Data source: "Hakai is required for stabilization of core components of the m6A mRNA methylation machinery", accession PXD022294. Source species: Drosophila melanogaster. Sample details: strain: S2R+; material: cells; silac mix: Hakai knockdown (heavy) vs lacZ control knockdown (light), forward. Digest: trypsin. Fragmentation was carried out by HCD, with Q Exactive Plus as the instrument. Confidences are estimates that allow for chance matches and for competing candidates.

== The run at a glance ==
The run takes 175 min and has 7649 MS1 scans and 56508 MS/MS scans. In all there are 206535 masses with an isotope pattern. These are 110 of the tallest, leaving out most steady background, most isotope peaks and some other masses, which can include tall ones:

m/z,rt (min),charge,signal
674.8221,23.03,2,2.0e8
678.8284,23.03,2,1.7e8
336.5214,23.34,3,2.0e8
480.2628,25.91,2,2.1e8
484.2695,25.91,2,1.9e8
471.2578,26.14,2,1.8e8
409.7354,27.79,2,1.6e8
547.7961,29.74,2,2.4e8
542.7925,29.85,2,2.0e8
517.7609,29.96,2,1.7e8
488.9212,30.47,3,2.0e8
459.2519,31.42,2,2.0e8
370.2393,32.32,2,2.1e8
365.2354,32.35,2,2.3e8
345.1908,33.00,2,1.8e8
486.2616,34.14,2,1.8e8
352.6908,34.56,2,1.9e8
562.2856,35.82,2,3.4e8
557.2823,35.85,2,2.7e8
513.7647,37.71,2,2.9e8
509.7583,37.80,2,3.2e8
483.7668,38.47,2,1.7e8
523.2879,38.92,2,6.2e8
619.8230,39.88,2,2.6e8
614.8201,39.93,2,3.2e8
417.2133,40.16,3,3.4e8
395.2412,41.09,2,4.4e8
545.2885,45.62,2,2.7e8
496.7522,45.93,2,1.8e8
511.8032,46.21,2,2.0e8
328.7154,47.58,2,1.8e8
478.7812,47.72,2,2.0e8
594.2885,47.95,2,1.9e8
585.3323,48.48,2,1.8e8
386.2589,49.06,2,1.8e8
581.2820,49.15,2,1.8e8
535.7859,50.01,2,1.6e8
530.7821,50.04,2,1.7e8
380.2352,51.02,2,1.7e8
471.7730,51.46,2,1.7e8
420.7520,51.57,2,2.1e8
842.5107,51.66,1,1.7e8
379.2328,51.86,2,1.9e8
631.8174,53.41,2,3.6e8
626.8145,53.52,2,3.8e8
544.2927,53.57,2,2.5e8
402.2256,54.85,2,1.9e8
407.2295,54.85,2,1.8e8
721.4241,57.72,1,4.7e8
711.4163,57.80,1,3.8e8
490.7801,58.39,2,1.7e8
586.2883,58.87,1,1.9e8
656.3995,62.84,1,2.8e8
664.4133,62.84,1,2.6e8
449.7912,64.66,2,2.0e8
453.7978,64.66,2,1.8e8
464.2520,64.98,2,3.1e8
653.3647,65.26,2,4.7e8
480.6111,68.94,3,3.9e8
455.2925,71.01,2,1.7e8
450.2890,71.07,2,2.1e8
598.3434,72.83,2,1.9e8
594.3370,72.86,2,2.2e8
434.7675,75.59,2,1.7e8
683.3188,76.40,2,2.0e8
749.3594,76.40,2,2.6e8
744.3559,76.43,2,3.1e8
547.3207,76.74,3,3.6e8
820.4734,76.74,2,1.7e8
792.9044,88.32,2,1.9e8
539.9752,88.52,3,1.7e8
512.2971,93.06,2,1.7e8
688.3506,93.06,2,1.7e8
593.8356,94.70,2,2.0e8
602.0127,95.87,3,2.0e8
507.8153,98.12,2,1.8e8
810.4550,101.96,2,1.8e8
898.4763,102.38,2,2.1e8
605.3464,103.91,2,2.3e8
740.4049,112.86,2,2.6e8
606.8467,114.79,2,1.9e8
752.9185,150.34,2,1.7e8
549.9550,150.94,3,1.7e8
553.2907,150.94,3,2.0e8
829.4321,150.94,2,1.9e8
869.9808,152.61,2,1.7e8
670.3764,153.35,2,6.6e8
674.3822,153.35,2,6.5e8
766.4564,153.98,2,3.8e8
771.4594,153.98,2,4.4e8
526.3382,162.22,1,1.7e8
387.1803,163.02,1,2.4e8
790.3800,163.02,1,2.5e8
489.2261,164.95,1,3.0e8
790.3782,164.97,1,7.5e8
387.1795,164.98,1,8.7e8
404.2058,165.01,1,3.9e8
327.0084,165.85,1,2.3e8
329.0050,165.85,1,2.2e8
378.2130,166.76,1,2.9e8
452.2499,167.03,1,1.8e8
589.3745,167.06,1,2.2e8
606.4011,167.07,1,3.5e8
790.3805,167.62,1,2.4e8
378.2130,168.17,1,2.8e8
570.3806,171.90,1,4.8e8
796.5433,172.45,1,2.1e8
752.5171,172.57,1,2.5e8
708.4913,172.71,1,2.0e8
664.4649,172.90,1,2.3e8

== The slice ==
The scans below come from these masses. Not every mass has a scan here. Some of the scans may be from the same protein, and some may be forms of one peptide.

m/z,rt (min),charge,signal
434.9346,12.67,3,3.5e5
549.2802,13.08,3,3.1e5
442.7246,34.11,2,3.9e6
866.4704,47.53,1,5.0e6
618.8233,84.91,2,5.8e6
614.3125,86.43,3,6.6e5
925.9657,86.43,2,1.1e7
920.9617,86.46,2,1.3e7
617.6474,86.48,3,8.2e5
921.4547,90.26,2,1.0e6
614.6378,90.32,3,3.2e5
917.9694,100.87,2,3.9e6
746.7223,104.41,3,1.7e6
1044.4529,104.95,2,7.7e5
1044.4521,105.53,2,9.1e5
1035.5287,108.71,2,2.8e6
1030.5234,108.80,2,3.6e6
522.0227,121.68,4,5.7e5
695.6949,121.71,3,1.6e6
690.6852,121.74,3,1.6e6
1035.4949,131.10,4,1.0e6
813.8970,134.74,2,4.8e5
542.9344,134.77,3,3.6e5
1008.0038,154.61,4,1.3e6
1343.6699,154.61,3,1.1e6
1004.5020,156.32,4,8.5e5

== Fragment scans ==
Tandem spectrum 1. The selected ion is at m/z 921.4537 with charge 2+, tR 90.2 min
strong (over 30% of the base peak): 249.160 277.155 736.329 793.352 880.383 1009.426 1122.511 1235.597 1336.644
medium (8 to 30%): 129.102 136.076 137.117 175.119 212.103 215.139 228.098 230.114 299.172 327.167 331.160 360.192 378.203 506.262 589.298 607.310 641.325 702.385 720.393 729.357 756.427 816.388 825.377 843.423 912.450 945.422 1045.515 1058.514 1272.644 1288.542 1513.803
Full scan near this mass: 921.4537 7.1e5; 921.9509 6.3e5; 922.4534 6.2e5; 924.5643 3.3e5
Best candidate: YLTQTLLQ(deam)SGPSM(ox)ETR
Conf.: 0.99
Source protein: non-specific serine/threonine protein kinase (fray, A0A126GUV7)
Matched peaks:
mz,ion
175.119,y1 +R
736.329,y6
793.352,y7 +G
880.383,y8 +S
1009.426,y9 +Q(deam)
1122.511,y10 +L
1235.597,y11 +L
1336.644,y12 +T
277.155,b2 +YL
378.203,b3 +T
506.262,b4 +Q
607.310,b5 +T
720.393,b6 +L
729.357,y7-CH4SO
816.388,y8-CH4SO
1058.514,y10-CH4SO
360.192,b3-H2O
589.298,b5-H2O
702.385,b6-H2O
1272.644,b12-H2O
249.160,a2
912.450,precursor-H2O++
212.103,internal TQ-H2O
215.139,internal LT
230.114,internal TQ
331.160,internal TQT
136.076,imm(Y)

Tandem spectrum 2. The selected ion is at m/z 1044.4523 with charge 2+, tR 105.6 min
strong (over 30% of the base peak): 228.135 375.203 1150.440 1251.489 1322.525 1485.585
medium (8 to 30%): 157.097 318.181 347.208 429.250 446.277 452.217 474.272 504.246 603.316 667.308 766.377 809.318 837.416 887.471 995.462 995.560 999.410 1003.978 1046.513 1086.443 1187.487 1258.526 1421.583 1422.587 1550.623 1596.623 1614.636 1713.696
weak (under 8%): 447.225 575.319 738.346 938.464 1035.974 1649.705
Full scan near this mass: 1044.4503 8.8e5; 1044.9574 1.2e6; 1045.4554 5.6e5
Best candidate: GVAFVEYATPEDC(nem)ESAM(ox)K
Conf.: 0.99
Source protein: LD23870p (RnpS1, Q9VHC0)
Matched peaks:
mz,ion
452.217,y4
809.318,y6 +C(nem)E
1150.440,y9 +PED
1251.489,y10 +T
1322.525,y11 +A
1485.585,y12 +Y
1614.636,y13 +E
1713.696,y14 +V
157.097,b2 +GV
228.135,b3 +A
375.203,b4 +F
474.272,b5 +V
603.316,b6 +E
766.377,b7 +Y
837.416,b8 +A
938.464,b9 +T
1086.443,y9-CH4SO
1187.487,y10-CH4SO
1258.526,y11-CH4SO
1421.583,y12-CH4SO
1596.623,y13-H2O
1649.705,y14-CH4SO
347.208,a4
446.277,a5
575.319,a6
318.181,internal VAF
447.225,internal AFVE
1422.587,y12-CH4SO isotope

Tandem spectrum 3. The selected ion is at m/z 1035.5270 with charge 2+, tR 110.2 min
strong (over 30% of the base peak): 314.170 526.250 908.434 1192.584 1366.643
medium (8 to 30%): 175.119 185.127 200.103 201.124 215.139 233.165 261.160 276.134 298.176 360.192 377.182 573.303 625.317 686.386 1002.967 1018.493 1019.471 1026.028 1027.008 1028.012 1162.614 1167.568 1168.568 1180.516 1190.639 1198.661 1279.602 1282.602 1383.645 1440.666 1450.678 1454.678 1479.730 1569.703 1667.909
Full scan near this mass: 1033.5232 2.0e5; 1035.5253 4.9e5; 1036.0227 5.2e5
Best candidate: TITFQLSSGVQPGEVPDER(+10)
Conf.: 0.99
Source protein: non-specific serine/threonine protein kinase (fray, A0A126GUV7)
Matched peaks:
mz,ion
185.127,y1 +R(+10)
314.170,y2 +E
526.250,y4 +PD
625.317,y5 +V
908.434,y8 +PGE
1192.584,y11 +GVQ
1366.643,y13 +SS
1479.730,y14 +L
215.139,b2 +TI
1162.614,b11
1018.493,y9-H2O
1019.471,y9-NH3
298.176,b3-H2O
573.303,b5-H2O
686.386,b6-H2O
1027.008,precursor-NH3++
201.124,internal LS
276.134,internal FQ
377.182,internal TFQ

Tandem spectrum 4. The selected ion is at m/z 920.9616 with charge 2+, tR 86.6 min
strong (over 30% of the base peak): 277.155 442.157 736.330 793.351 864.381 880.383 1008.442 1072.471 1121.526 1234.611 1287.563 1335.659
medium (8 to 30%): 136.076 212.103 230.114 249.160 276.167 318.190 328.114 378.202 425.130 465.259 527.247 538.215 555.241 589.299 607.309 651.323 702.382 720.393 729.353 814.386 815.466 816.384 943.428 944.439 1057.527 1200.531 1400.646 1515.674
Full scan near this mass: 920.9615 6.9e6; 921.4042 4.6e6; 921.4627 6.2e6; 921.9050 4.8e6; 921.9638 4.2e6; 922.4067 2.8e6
Against scan 1, the neutral mass is about 0.98 Da lighter. Recurring here: that scan's b2, b3, b5, b6, y6, y7 and y8. Moved by the same mass: scan 1's y9 to 1008.442, y10 to 1121.526, y11 to 1234.611, y12 to 1335.659.
Best candidate: YLTQTLLQSGPSM(ox)ETR
Conf.: 0.99
Source protein: non-specific serine/threonine protein kinase (fray, A0A126GUV7)
Matched peaks:
mz,ion
276.167,y2 +TR
736.330,y6
793.351,y7 +G
880.383,y8 +S
1008.442,y9 +Q
1121.526,y10 +L
1234.611,y11 +L
1335.659,y12 +T
277.155,b2 +YL
378.202,b3 +T
607.309,b5 +QT
720.393,b6 +L
729.353,y7-CH4SO
816.384,y8-CH4SO
944.439,y9-CH4SO
1057.527,y10-CH4SO
589.299,b5-H2O
702.382,b6-H2O
815.466,b7-H2O
249.160,a2
212.103,internal TQ-H2O
230.114,internal TQ
136.076,imm(Y)

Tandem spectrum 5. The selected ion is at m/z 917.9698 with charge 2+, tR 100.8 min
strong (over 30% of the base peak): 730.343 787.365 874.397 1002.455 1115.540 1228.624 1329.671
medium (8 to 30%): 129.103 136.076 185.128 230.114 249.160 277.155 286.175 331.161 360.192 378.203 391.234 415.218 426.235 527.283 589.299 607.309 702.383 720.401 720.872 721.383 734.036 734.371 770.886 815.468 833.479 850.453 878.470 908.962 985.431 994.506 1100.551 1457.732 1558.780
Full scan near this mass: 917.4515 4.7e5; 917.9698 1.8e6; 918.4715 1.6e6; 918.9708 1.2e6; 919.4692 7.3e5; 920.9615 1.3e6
Against scan 4, the neutral mass is about 5.98 Da lighter. The peaks in common include scan 4's b2, b3, b5 and b6. Shifted by that mass: scan 4's y6 to 730.343, y7 to 787.365, y8 to 874.397, y9 to 1002.455, y10 to 1115.540.
Best candidate: YLTQTLLQSGPSMETR(+10)
Conf.: 0.99
Source protein: non-specific serine/threonine protein kinase (fray, A0A126GUV7)
Matched peaks:
mz,ion
185.128,y1 +R(+10)
286.175,y2 +T
415.218,y3 +E
730.343,y6 +PSM
787.365,y7 +G
874.397,y8 +S
1002.455,y9 +Q
1115.540,y10 +L
1228.624,y11 +L
1329.671,y12 +T
1457.732,y13 +Q
1558.780,y14 +T
277.155,b2 +YL
378.203,b3 +T
607.309,b5 +QT
720.401,b6 +L
833.479,b7 +L
985.431,y9-NH3
770.886,y14-H2O++
360.192,b3-H2O
589.299,b5-H2O
702.383,b6-H2O
815.468,b7-H2O
249.160,a2
908.962,precursor-H2O++
230.114,internal TQ
331.161,internal TQT
136.076,imm(Y)

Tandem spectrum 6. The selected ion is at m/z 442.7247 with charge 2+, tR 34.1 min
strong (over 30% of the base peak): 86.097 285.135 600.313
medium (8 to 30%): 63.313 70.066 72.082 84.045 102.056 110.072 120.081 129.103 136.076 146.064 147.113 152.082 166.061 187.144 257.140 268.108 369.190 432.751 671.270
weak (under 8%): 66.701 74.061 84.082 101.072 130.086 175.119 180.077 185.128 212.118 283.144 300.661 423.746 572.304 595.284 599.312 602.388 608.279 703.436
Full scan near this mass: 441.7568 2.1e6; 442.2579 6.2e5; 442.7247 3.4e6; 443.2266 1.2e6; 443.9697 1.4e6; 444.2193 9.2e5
Best candidate: FHPNFGR(+10)
Conf.: 0.90
Source protein: LD23870p (RnpS1, Q9VHC0)
Matched peaks:
mz,ion
185.128,y1 +R(+10)
600.313,y5
300.661,y5++
369.190,y6++ +H
285.135,b2 +FH
257.140,a2
70.066,imm(P)
110.072,imm(H)
120.081,imm(F)

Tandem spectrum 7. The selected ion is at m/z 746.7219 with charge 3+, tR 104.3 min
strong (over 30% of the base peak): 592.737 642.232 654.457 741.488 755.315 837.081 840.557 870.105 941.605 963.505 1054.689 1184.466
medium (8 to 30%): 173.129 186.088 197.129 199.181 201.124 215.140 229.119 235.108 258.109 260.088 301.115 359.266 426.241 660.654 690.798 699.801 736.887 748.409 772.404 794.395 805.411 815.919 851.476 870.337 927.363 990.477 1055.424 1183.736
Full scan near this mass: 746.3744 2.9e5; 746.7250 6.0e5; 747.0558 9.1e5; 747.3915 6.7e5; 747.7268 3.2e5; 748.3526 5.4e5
Best candidate: HM(ox)DGGQIDGQEITVSPVVLVK
Conf.: 0.99
Source protein: LD23870p (RnpS1, Q9VHC0)
Matched peaks:
mz,ion
359.266,y3 +LVK
654.457,y6 +PVV
741.488,y7 +S
840.557,y8 +V
941.605,y9 +T
1054.689,y10 +I
1183.736,y11 +E
642.232,b6
755.315,b7 +I
870.337,b8 +D
927.363,b9 +G
1055.424,b10 +Q
1184.466,b11 +E
592.737,b11++
699.801,b13++ +IT
690.798,b13-H2O++
173.129,internal TV-CO
186.088,internal GQ
197.129,internal PV
201.124,internal TV
215.140,internal IT
229.119,internal ID
258.109,internal QE
301.115,internal DGQ

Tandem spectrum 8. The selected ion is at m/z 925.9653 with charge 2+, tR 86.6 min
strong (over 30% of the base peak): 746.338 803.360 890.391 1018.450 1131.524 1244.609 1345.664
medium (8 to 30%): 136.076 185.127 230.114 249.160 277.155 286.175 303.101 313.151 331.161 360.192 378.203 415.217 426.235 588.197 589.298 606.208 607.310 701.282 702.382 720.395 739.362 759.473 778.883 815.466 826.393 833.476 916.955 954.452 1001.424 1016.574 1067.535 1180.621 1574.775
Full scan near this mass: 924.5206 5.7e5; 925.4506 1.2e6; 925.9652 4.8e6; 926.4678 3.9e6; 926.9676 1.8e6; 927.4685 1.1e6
Compared with scan 4, the neutral mass is about 10.01 Da heavier. Recurring here: scan 4's b2, b3, b5 and b6. Shifted by that mass: that scan's y2 to 286.175, y6 to 746.338, y7 to 803.360, y8 to 890.391, y9 to 1018.450.
Best candidate: YLTQTLLQSGPSM(ox)ETR(+10)
Conf.: 0.99
Source protein: non-specific serine/threonine protein kinase (fray, A0A126GUV7)
Matched peaks:
mz,ion
185.127,y1 +R(+10)
286.175,y2 +T
415.217,y3 +E
746.338,y6 +PSM(ox)
803.360,y7 +G
890.391,y8 +S
1018.450,y9 +Q
1131.524,y10 +L
1244.609,y11 +L
1345.664,y12 +T
1574.775,y14 +TQ
277.155,b2 +YL
378.203,b3 +T
607.310,b5 +QT
720.395,b6 +L
833.476,b7 +L
739.362,y7-CH4SO
826.393,y8-CH4SO
954.452,y9-CH4SO
1001.424,y9-NH3
1067.535,y10-CH4SO
1180.621,y11-CH4SO
778.883,y14-H2O++
360.192,b3-H2O
589.298,b5-H2O
702.382,b6-H2O
815.466,b7-H2O
249.160,a2
916.955,precursor-H2O++
230.114,internal TQ
313.151,internal TQT-H2O
331.161,internal TQT
136.076,imm(Y)

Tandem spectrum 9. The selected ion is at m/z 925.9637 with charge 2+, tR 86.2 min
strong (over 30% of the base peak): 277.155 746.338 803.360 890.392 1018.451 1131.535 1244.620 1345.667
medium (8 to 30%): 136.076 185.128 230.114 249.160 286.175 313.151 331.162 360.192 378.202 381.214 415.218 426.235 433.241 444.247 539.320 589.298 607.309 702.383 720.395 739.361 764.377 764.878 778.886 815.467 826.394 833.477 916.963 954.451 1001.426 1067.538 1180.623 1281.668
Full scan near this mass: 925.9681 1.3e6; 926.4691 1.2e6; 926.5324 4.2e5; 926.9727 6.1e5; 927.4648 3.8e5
The same precursor as scan 8 and at about the same time. Shared peaks include scan 8's y3, y6, y7, y8, y9, y10, y11 and y12.
Best candidate: YLTQTLLQSGPSM(ox)ETR(+10)
Conf.: 0.99
Source protein: non-specific serine/threonine protein kinase (fray, A0A126GUV7)
Matched peaks:
mz,ion
185.128,y1 +R(+10)
286.175,y2 +T
415.218,y3 +E
746.338,y6 +PSM(ox)
803.360,y7 +G
890.392,y8 +S
1018.451,y9 +Q
1131.535,y10 +L
1244.620,y11 +L
1345.667,y12 +T
277.155,b2 +YL
378.202,b3 +T
607.309,b5 +QT
720.395,b6 +L
833.477,b7 +L
739.361,y7-CH4SO
826.394,y8-CH4SO
954.451,y9-CH4SO
1001.426,y9-NH3
1067.538,y10-CH4SO
1180.623,y11-CH4SO
1281.668,y12-CH4SO
778.886,y14-H2O++
360.192,b3-H2O
589.298,b5-H2O
702.383,b6-H2O
815.467,b7-H2O
249.160,a2
916.963,precursor-H2O++
230.114,internal TQ
313.151,internal TQT-H2O
331.162,internal TQT
444.247,internal LTQT
136.076,imm(Y)

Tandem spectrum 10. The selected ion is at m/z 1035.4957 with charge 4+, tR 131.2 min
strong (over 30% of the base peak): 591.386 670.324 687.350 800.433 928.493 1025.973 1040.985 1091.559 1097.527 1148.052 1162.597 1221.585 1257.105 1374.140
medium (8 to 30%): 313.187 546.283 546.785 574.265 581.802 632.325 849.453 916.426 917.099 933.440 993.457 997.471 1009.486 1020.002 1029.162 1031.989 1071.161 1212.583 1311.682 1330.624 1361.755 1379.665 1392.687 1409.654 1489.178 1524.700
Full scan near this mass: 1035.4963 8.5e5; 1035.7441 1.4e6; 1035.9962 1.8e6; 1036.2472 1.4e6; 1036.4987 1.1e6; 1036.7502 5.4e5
Best candidate: no reliable match

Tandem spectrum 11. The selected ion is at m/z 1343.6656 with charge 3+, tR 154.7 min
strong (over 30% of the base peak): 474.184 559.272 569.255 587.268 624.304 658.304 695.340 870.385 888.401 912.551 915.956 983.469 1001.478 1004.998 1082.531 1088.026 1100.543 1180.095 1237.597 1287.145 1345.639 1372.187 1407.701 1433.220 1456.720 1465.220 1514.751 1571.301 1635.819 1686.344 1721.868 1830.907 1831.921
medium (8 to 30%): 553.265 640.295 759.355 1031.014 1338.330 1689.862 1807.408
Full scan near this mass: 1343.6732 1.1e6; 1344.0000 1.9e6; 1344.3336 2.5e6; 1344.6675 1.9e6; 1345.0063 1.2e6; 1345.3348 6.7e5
Best candidate: DTAEGIATELVDAGLVDALDTQPM(ox)ATHLDQLIAASATM(ox)K
Conf.: 0.90
Source protein: non-specific serine/threonine protein kinase (fray, A0A126GUV7)
Matched peaks:
mz,ion
553.265,y5
624.304,y6 +A
695.340,y7 +A
1830.907,y17
915.956,y17++
1088.026,y20++ +DTQ
1180.095,y22++ +AL
1237.597,y23++ +D
1287.145,y24++ +V
1372.187,y26++ +GL
1407.701,y27++ +A
1465.220,y28++ +D
1514.751,y29++ +V
1571.301,y30++ +L
1635.819,y31++ +E
1686.344,y32++ +T
1721.868,y33++ +A
474.184,b5
587.268,b6 +I
658.304,b7 +A
759.355,b8 +T
888.401,b9 +E
1001.478,b10 +L
1100.543,b11 +V
1456.720,b15
1433.220,y28-CH4SO++
1689.862,y33-CH4SO++
569.255,b6-H2O
640.295,b7-H2O
870.385,b9-H2O
983.469,b10-H2O
1082.531,b11-H2O
559.272,a6
1831.921,y17 isotope

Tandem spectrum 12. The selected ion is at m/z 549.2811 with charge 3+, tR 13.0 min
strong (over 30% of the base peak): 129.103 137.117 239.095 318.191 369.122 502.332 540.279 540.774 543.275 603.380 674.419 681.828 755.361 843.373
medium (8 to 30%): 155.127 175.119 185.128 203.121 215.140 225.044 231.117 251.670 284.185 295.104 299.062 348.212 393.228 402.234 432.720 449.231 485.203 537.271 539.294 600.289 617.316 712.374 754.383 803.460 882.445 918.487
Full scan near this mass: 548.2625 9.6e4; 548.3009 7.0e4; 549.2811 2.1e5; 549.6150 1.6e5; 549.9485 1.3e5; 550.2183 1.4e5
Best candidate: K(+8)FSGGDQDEATPNK(+8)K(+8)
Conf.: 0.99
Source protein: Nopp140, isoform E (Nopp140, M9PFZ1)
Matched peaks:
mz,ion
155.127,y1 +K(+8)
502.332,y4 +PNK(+8)
251.670,y4++
603.380,y5 +T
674.419,y6 +A
803.460,y7 +E
402.234,y7++
918.487,y8 +D
681.828,y13++
755.361,y14++ +F
284.185,b2 +K(+8)F
600.289,b6
843.373,b8 +QD
137.117,y1-H2O
393.228,y7-H2O++
543.275,precursor-H2O+++
348.212,internal PNK(+8)

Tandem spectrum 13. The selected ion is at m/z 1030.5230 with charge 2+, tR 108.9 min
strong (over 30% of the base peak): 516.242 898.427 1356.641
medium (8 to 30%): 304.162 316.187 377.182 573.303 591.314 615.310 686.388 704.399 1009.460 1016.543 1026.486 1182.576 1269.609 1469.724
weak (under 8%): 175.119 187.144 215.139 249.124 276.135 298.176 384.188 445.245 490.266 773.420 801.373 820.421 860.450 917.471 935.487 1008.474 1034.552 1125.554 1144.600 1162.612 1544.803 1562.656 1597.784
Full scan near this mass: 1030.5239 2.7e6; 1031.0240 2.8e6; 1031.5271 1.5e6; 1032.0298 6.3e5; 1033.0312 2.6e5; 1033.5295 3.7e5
Against scan 3, the neutral mass is about 10.01 Da lighter. The peaks in common include scan 3's b2 and b11. Moved by the same mass: that scan's y1 to 175.119, y2 to 304.162, y4 to 516.242, y5 to 615.310, y8 to 898.427.
Best candidate: TITFQLSSGVQPGEVPDER
Conf.: 0.99
Source protein: non-specific serine/threonine protein kinase (fray, A0A126GUV7)
Matched peaks:
mz,ion
175.119,y1 +R
304.162,y2 +E
516.242,y4 +PD
615.310,y5 +V
801.373,y7 +GE
898.427,y8 +P
1026.486,y9 +Q
1125.554,y10 +V
1182.576,y11 +G
1269.609,y12 +S
1356.641,y13 +S
1469.724,y14 +L
1597.784,y15 +Q
215.139,b2 +TI
316.187,b3 +T
591.314,b5 +FQ
704.399,b6 +L
935.487,b9 +SSG
1034.552,b10 +V
1162.612,b11 +Q
1544.803,b15
1008.474,y9-H2O
1009.460,y9-NH3
298.176,b3-H2O
445.245,b4-H2O
573.303,b5-H2O
686.388,b6-H2O
773.420,b7-H2O
860.450,b8-H2O
917.471,b9-H2O
1016.543,b10-H2O
1144.600,b11-H2O
187.144,a2
249.124,internal TF
276.135,internal FQ
377.182,internal TFQ
490.266,internal ITFQ

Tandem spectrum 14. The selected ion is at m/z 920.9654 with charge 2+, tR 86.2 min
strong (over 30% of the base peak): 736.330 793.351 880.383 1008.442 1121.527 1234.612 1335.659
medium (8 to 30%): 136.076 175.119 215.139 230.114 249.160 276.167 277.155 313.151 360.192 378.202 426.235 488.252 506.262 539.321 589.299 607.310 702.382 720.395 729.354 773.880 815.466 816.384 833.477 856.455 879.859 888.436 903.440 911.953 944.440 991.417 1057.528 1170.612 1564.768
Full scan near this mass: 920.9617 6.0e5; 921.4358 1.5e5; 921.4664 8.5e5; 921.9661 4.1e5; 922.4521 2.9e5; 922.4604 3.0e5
The same precursor as scan 4 and at about the same time. The peaks in common include scan 4's y2, y6, y7, y8, y9, y10, y11 and y12.
Best candidate: YLTQTLLQSGPSM(ox)ETR
Conf.: 0.99
Source protein: non-specific serine/threonine protein kinase (fray, A0A126GUV7)
Matched peaks:
mz,ion
175.119,y1 +R
276.167,y2 +T
736.330,y6
793.351,y7 +G
880.383,y8 +S
1008.442,y9 +Q
1121.527,y10 +L
1234.612,y11 +L
1335.659,y12 +T
1564.768,y14 +TQ
277.155,b2 +YL
378.202,b3 +T
506.262,b4 +Q
607.310,b5 +T
720.395,b6 +L
833.477,b7 +L
729.354,y7-CH4SO
816.384,y8-CH4SO
944.440,y9-CH4SO
991.417,y9-NH3
1057.528,y10-CH4SO
1170.612,y11-CH4SO
773.880,y14-H2O++
360.192,b3-H2O
488.252,b4-H2O
589.299,b5-H2O
702.382,b6-H2O
815.466,b7-H2O
249.160,a2
911.953,precursor-H2O++
215.139,internal LT
230.114,internal TQ
136.076,imm(Y)

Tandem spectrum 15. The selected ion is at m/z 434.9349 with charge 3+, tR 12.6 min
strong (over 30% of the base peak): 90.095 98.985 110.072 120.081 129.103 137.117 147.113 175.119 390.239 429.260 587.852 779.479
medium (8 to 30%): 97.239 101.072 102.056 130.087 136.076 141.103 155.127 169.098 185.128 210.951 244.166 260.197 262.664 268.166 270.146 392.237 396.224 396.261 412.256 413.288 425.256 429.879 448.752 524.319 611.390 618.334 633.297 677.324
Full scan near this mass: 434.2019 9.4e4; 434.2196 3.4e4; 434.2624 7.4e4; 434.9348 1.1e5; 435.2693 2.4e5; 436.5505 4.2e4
Best candidate: KPAVQPAAKPAPK
Conf.: 0.99
Source protein: Nopp140, isoform E (Nopp140, M9PFZ1)
Matched peaks:
mz,ion
147.113,y1 +K
244.166,y2 +P
412.256,y4 +PA
611.390,y6 +AK
779.479,y8 +PA
390.239,y8++
587.852,y12++
392.237,y12+++
396.261,b4
524.319,b5 +Q
262.664,b5++
129.103,y1-H2O
130.087,y1-NH3
429.260,precursor-NH3+++
268.166,internal PAV
396.224,internal PAVQ
101.072,imm(Q)

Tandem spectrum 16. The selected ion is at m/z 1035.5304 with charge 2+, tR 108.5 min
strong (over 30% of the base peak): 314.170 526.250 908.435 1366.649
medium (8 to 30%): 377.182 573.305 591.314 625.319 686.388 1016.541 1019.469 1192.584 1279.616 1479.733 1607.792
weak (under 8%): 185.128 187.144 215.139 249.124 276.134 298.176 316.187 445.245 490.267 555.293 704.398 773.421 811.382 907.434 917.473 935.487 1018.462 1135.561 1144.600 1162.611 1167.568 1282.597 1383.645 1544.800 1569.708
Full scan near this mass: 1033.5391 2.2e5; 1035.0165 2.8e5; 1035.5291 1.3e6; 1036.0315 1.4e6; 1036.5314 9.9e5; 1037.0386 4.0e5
The same precursor as scan 3, but 2 min earlier. Shared peaks include that scan's y1, y2, y4, y5, y8, y11, y13 and y14.
Best candidate: TITFQLSSGVQPGEVPDER(+10)
Conf.: 0.99
Source protein: non-specific serine/threonine protein kinase (fray, A0A126GUV7)
Matched peaks:
mz,ion
185.128,y1 +R(+10)
314.170,y2 +E
526.250,y4 +PD
625.319,y5 +V
811.382,y7 +GE
908.435,y8 +P
1135.561,y10 +VQ
1192.584,y11 +G
1279.616,y12 +S
1366.649,y13 +S
1479.733,y14 +L
1607.792,y15 +Q
215.139,b2 +TI
316.187,b3 +T
591.314,b5 +FQ
704.398,b6 +L
935.487,b9 +SSG
1162.611,b11 +VQ
1544.800,b15
1019.469,y9-NH3
298.176,b3-H2O
445.245,b4-H2O
573.305,b5-H2O
686.388,b6-H2O
773.421,b7-H2O
917.473,b9-H2O
1016.541,b10-H2O
1144.600,b11-H2O
187.144,a2
249.124,internal TF
276.134,internal FQ
377.182,internal TFQ
490.267,internal ITFQ

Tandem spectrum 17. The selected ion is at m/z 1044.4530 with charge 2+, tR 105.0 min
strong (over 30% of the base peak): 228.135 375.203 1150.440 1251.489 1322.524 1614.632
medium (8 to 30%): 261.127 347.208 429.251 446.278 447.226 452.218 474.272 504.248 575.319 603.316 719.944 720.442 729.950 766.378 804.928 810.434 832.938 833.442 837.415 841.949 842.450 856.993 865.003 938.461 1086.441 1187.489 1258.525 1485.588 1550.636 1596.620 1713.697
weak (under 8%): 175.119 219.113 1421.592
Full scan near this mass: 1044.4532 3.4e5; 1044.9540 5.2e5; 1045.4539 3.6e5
Same precursor as scan 2. Shared peaks include that scan's b9, y4, y9, y10, y11, y12, y13 and y14.
Best candidate: GVAFVEYATPEDC(nem)ESAM(ox)K
Conf.: 0.90
Source protein: LD23870p (RnpS1, Q9VHC0)
Matched peaks:
mz,ion
452.218,y4
1150.440,y9
1251.489,y10 +T
1322.524,y11 +A
1485.588,y12 +Y
1614.632,y13 +E
1713.697,y14 +V
228.135,b3 +GVA
375.203,b4 +F
474.272,b5 +V
603.316,b6 +E
766.378,b7 +Y
837.415,b8 +A
938.461,b9 +T
1086.441,y9-CH4SO
1187.489,y10-CH4SO
1258.525,y11-CH4SO
1421.592,y12-CH4SO
1550.636,y13-CH4SO
1596.620,y13-H2O
347.208,a4
446.278,a5
575.319,a6
219.113,internal AF
447.226,internal AFVE

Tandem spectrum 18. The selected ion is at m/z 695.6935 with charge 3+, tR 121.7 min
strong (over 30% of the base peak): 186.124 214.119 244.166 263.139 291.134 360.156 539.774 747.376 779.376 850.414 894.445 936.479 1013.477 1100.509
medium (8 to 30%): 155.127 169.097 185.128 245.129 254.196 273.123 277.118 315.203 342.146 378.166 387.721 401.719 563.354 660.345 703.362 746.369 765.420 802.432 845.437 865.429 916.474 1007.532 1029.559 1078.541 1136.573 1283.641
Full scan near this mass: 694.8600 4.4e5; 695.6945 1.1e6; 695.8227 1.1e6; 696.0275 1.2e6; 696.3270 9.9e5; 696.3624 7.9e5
Best candidate: NVTK(+8)DHVFEIFSSFGDVK(+8)
Conf.: 0.99
Source protein: LD23870p (RnpS1, Q9VHC0)
Matched peaks:
mz,ion
155.127,y1 +K(+8)
254.196,y2 +V
660.345,y6
747.376,y7 +S
894.445,y8 +F
1007.532,y9 +I
1136.573,y10 +E
1283.641,y11 +F
936.479,y16++
214.119,b2 +NV
703.362,b6
802.432,b7 +V
401.719,b7++
1078.541,b9 +FE
539.774,b9++
850.414,b15-NH3++
186.124,a2
277.118,internal FE

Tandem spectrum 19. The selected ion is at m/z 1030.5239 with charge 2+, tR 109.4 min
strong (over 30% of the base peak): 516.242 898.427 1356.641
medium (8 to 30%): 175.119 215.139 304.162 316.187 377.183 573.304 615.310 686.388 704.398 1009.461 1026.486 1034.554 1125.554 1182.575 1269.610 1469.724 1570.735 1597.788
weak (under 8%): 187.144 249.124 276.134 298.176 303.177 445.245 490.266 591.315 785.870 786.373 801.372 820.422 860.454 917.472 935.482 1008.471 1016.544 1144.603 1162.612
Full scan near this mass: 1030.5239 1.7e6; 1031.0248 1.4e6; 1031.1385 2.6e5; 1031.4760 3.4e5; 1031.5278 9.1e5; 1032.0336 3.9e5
The same precursor as scan 13 and at about the same time. The peaks in common include scan 13's y8, y9, y10, y11, y12, y13, y14 and y15.
Best candidate: TITFQLSSGVQPGEVPDER
Conf.: 0.99
Source protein: non-specific serine/threonine protein kinase (fray, A0A126GUV7)
Matched peaks:
mz,ion
175.119,y1 +R
304.162,y2 +E
516.242,y4 +PD
615.310,y5 +V
801.372,y7 +GE
898.427,y8 +P
1026.486,y9 +Q
1125.554,y10 +V
1182.575,y11 +G
1269.610,y12 +S
1356.641,y13 +S
1469.724,y14 +L
1597.788,y15 +Q
215.139,b2 +TI
316.187,b3 +T
591.315,b5 +FQ
704.398,b6 +L
935.482,b9 +SSG
1034.554,b10 +V
1162.612,b11 +Q
1008.471,y9-H2O
1009.461,y9-NH3
298.176,b3-H2O
445.245,b4-H2O
573.304,b5-H2O
686.388,b6-H2O
860.454,b8-H2O
917.472,b9-H2O
1016.544,b10-H2O
1144.603,b11-H2O
187.144,a2
249.124,internal TF
276.134,internal FQ
377.183,internal TFQ
490.266,internal ITFQ

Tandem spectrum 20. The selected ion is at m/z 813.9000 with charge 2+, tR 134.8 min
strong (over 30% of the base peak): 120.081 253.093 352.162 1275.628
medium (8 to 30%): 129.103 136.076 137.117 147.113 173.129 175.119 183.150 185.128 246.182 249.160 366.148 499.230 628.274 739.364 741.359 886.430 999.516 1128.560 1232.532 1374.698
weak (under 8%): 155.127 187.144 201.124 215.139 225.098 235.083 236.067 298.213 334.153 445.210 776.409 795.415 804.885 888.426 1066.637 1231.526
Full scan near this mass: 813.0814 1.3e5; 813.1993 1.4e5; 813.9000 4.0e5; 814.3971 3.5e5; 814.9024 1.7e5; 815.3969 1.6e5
Best candidate: DHVFEIFSSFGDVK
Conf.: 0.99
Source protein: LD23870p (RnpS1, Q9VHC0)
Matched peaks:
mz,ion
147.113,y1 +K
246.182,y2 +V
739.364,y7
886.430,y8 +F
999.516,y9 +I
1128.560,y10 +E
1275.628,y11 +F
1374.698,y12 +V
253.093,b2 +DH
352.162,b3 +V
499.230,b4 +F
628.274,b5 +E
741.359,b6 +I
888.426,b7 +F
129.103,y1-H2O
235.083,b2-H2O
334.153,b3-H2O
225.098,a2
804.885,precursor-H2O++
120.081,imm(F)

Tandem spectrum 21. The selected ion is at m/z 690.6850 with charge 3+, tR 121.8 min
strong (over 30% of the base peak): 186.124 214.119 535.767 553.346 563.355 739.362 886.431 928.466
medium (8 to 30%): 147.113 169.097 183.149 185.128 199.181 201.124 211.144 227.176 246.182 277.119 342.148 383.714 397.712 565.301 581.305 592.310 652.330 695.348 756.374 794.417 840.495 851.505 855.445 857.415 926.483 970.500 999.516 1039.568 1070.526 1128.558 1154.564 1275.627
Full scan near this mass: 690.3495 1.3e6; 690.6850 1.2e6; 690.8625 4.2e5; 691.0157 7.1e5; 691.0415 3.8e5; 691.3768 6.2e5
Best candidate: NVTKDHVFEIFSSFGDVK at M+1
Conf.: 0.99
Source protein: LD23870p (RnpS1, Q9VHC0)
Matched peaks:
mz,ion
147.113,y1 +K
246.182,y2 +V
565.301,y5 +FGD
652.330,y6 +S
739.362,y7 +S
886.431,y8 +F
999.516,y9 +I
1128.558,y10 +E
1275.627,y11 +F
756.374,y13++ +HV
928.466,y16++ +TKD
214.119,b2 +NV
695.348,b6
794.417,b7 +V
397.712,b7++
1070.526,b9 +FE
535.767,b9++
592.310,b10++ +I
186.124,a2
201.124,internal VT
277.119,internal FE

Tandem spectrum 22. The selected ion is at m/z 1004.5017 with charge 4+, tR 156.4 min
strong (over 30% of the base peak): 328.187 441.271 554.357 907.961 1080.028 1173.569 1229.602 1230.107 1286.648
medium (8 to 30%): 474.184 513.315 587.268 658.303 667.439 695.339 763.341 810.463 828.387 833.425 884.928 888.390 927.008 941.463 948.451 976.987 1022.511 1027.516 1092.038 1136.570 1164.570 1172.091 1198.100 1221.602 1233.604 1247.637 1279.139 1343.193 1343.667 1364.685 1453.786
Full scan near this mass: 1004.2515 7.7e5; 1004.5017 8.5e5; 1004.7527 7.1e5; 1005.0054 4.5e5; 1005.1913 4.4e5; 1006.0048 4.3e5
Best candidate: DTAEGIATELVDAGLVDALDTQPMATHLDQLIAASATM(ox)K at M+2
Conf.: 0.85
Could also be: anything else (confidence 0.15)
Source protein: non-specific serine/threonine protein kinase (fray, A0A126GUV7)
Matched peaks:
mz,ion
695.339,y7
907.961,y17++
1022.511,y19++ +TQ
1080.028,y20++ +D
1136.570,y21++ +L
1172.091,y22++ +A
1229.602,y23++ +D
1279.139,y24++ +V
474.184,b5
587.268,b6 +I
658.303,b7 +A
888.390,b9 +TE
328.187,internal LVD
1230.107,y23++ isotope

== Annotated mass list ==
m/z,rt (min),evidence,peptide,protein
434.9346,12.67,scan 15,KPAVQPAAKPAPK,Nopp140
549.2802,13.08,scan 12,K(+8)FSGGDQDEATPNK(+8)K(+8),Nopp140
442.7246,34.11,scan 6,FHPNFGR(+10),RnpS1
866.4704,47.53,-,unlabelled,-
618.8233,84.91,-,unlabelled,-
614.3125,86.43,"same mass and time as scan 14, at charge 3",YLTQTLLQSGPSM(ox)ETR,fray
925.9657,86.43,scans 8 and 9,YLTQTLLQSGPSM(ox)ETR(+10),fray
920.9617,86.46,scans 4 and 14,YLTQTLLQSGPSM(ox)ETR,fray
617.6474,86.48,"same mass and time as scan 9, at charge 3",YLTQTLLQSGPSM(ox)ETR(+10),fray
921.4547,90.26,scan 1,YLTQTLLQ(deam)SGPSM(ox)ETR,fray
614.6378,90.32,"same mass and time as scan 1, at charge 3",YLTQTLLQ(deam)SGPSM(ox)ETR,fray
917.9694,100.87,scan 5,YLTQTLLQSGPSMETR(+10),fray
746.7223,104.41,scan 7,HM(ox)DGGQIDGQEITVSPVVLVK,RnpS1
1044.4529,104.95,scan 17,GVAFVEYATPEDC(nem)ESAM(ox)K,RnpS1
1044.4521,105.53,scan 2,GVAFVEYATPEDC(nem)ESAM(ox)K,RnpS1
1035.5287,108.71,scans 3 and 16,TITFQLSSGVQPGEVPDER(+10),fray
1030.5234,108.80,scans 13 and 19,TITFQLSSGVQPGEVPDER,fray
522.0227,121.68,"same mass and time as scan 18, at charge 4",NVTK(+8)DHVFEIFSSFGDVK(+8),RnpS1
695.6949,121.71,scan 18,NVTK(+8)DHVFEIFSSFGDVK(+8),RnpS1
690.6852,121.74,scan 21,NVTKDHVFEIFSSFGDVK at M+1,RnpS1
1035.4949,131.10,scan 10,unlabelled,-
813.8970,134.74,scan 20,DHVFEIFSSFGDVK,RnpS1
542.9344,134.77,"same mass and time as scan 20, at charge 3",DHVFEIFSSFGDVK,RnpS1
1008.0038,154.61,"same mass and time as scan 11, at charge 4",DTAEGIATELVDAGLVDALDTQPM(ox)ATHLDQLIAASATM(ox)K,fray
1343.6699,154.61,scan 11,DTAEGIATELVDAGLVDALDTQPM(ox)ATHLDQLIAASATM(ox)K,fray
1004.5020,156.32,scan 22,DTAEGIATELVDAGLVDALDTQPMATHLDQLIAASATM(ox)K at M+2,fray

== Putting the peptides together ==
- Scans 1, 3, 4, 5, 8, 9, 11, 13, 14, 16, 19 and 22: 3 peptides of non-specific serine/threonine protein kinase (fray, A0A126GUV7). These scans cover residues 475-490 and 638-695 of its 707 residues.
- Scans 2, 6, 7, 17, 18, 20 and 21: 5 peptides of LD23870p (RnpS1, Q9VHC0). These scans cover residues 229-246 and 255-300 of its 374 residues.
- Scans 12 and 15: 2 peptides of Nopp140, isoform E (Nopp140, M9PFZ1). These scans cover residues 240-252 and 558-572 of its 773 residues.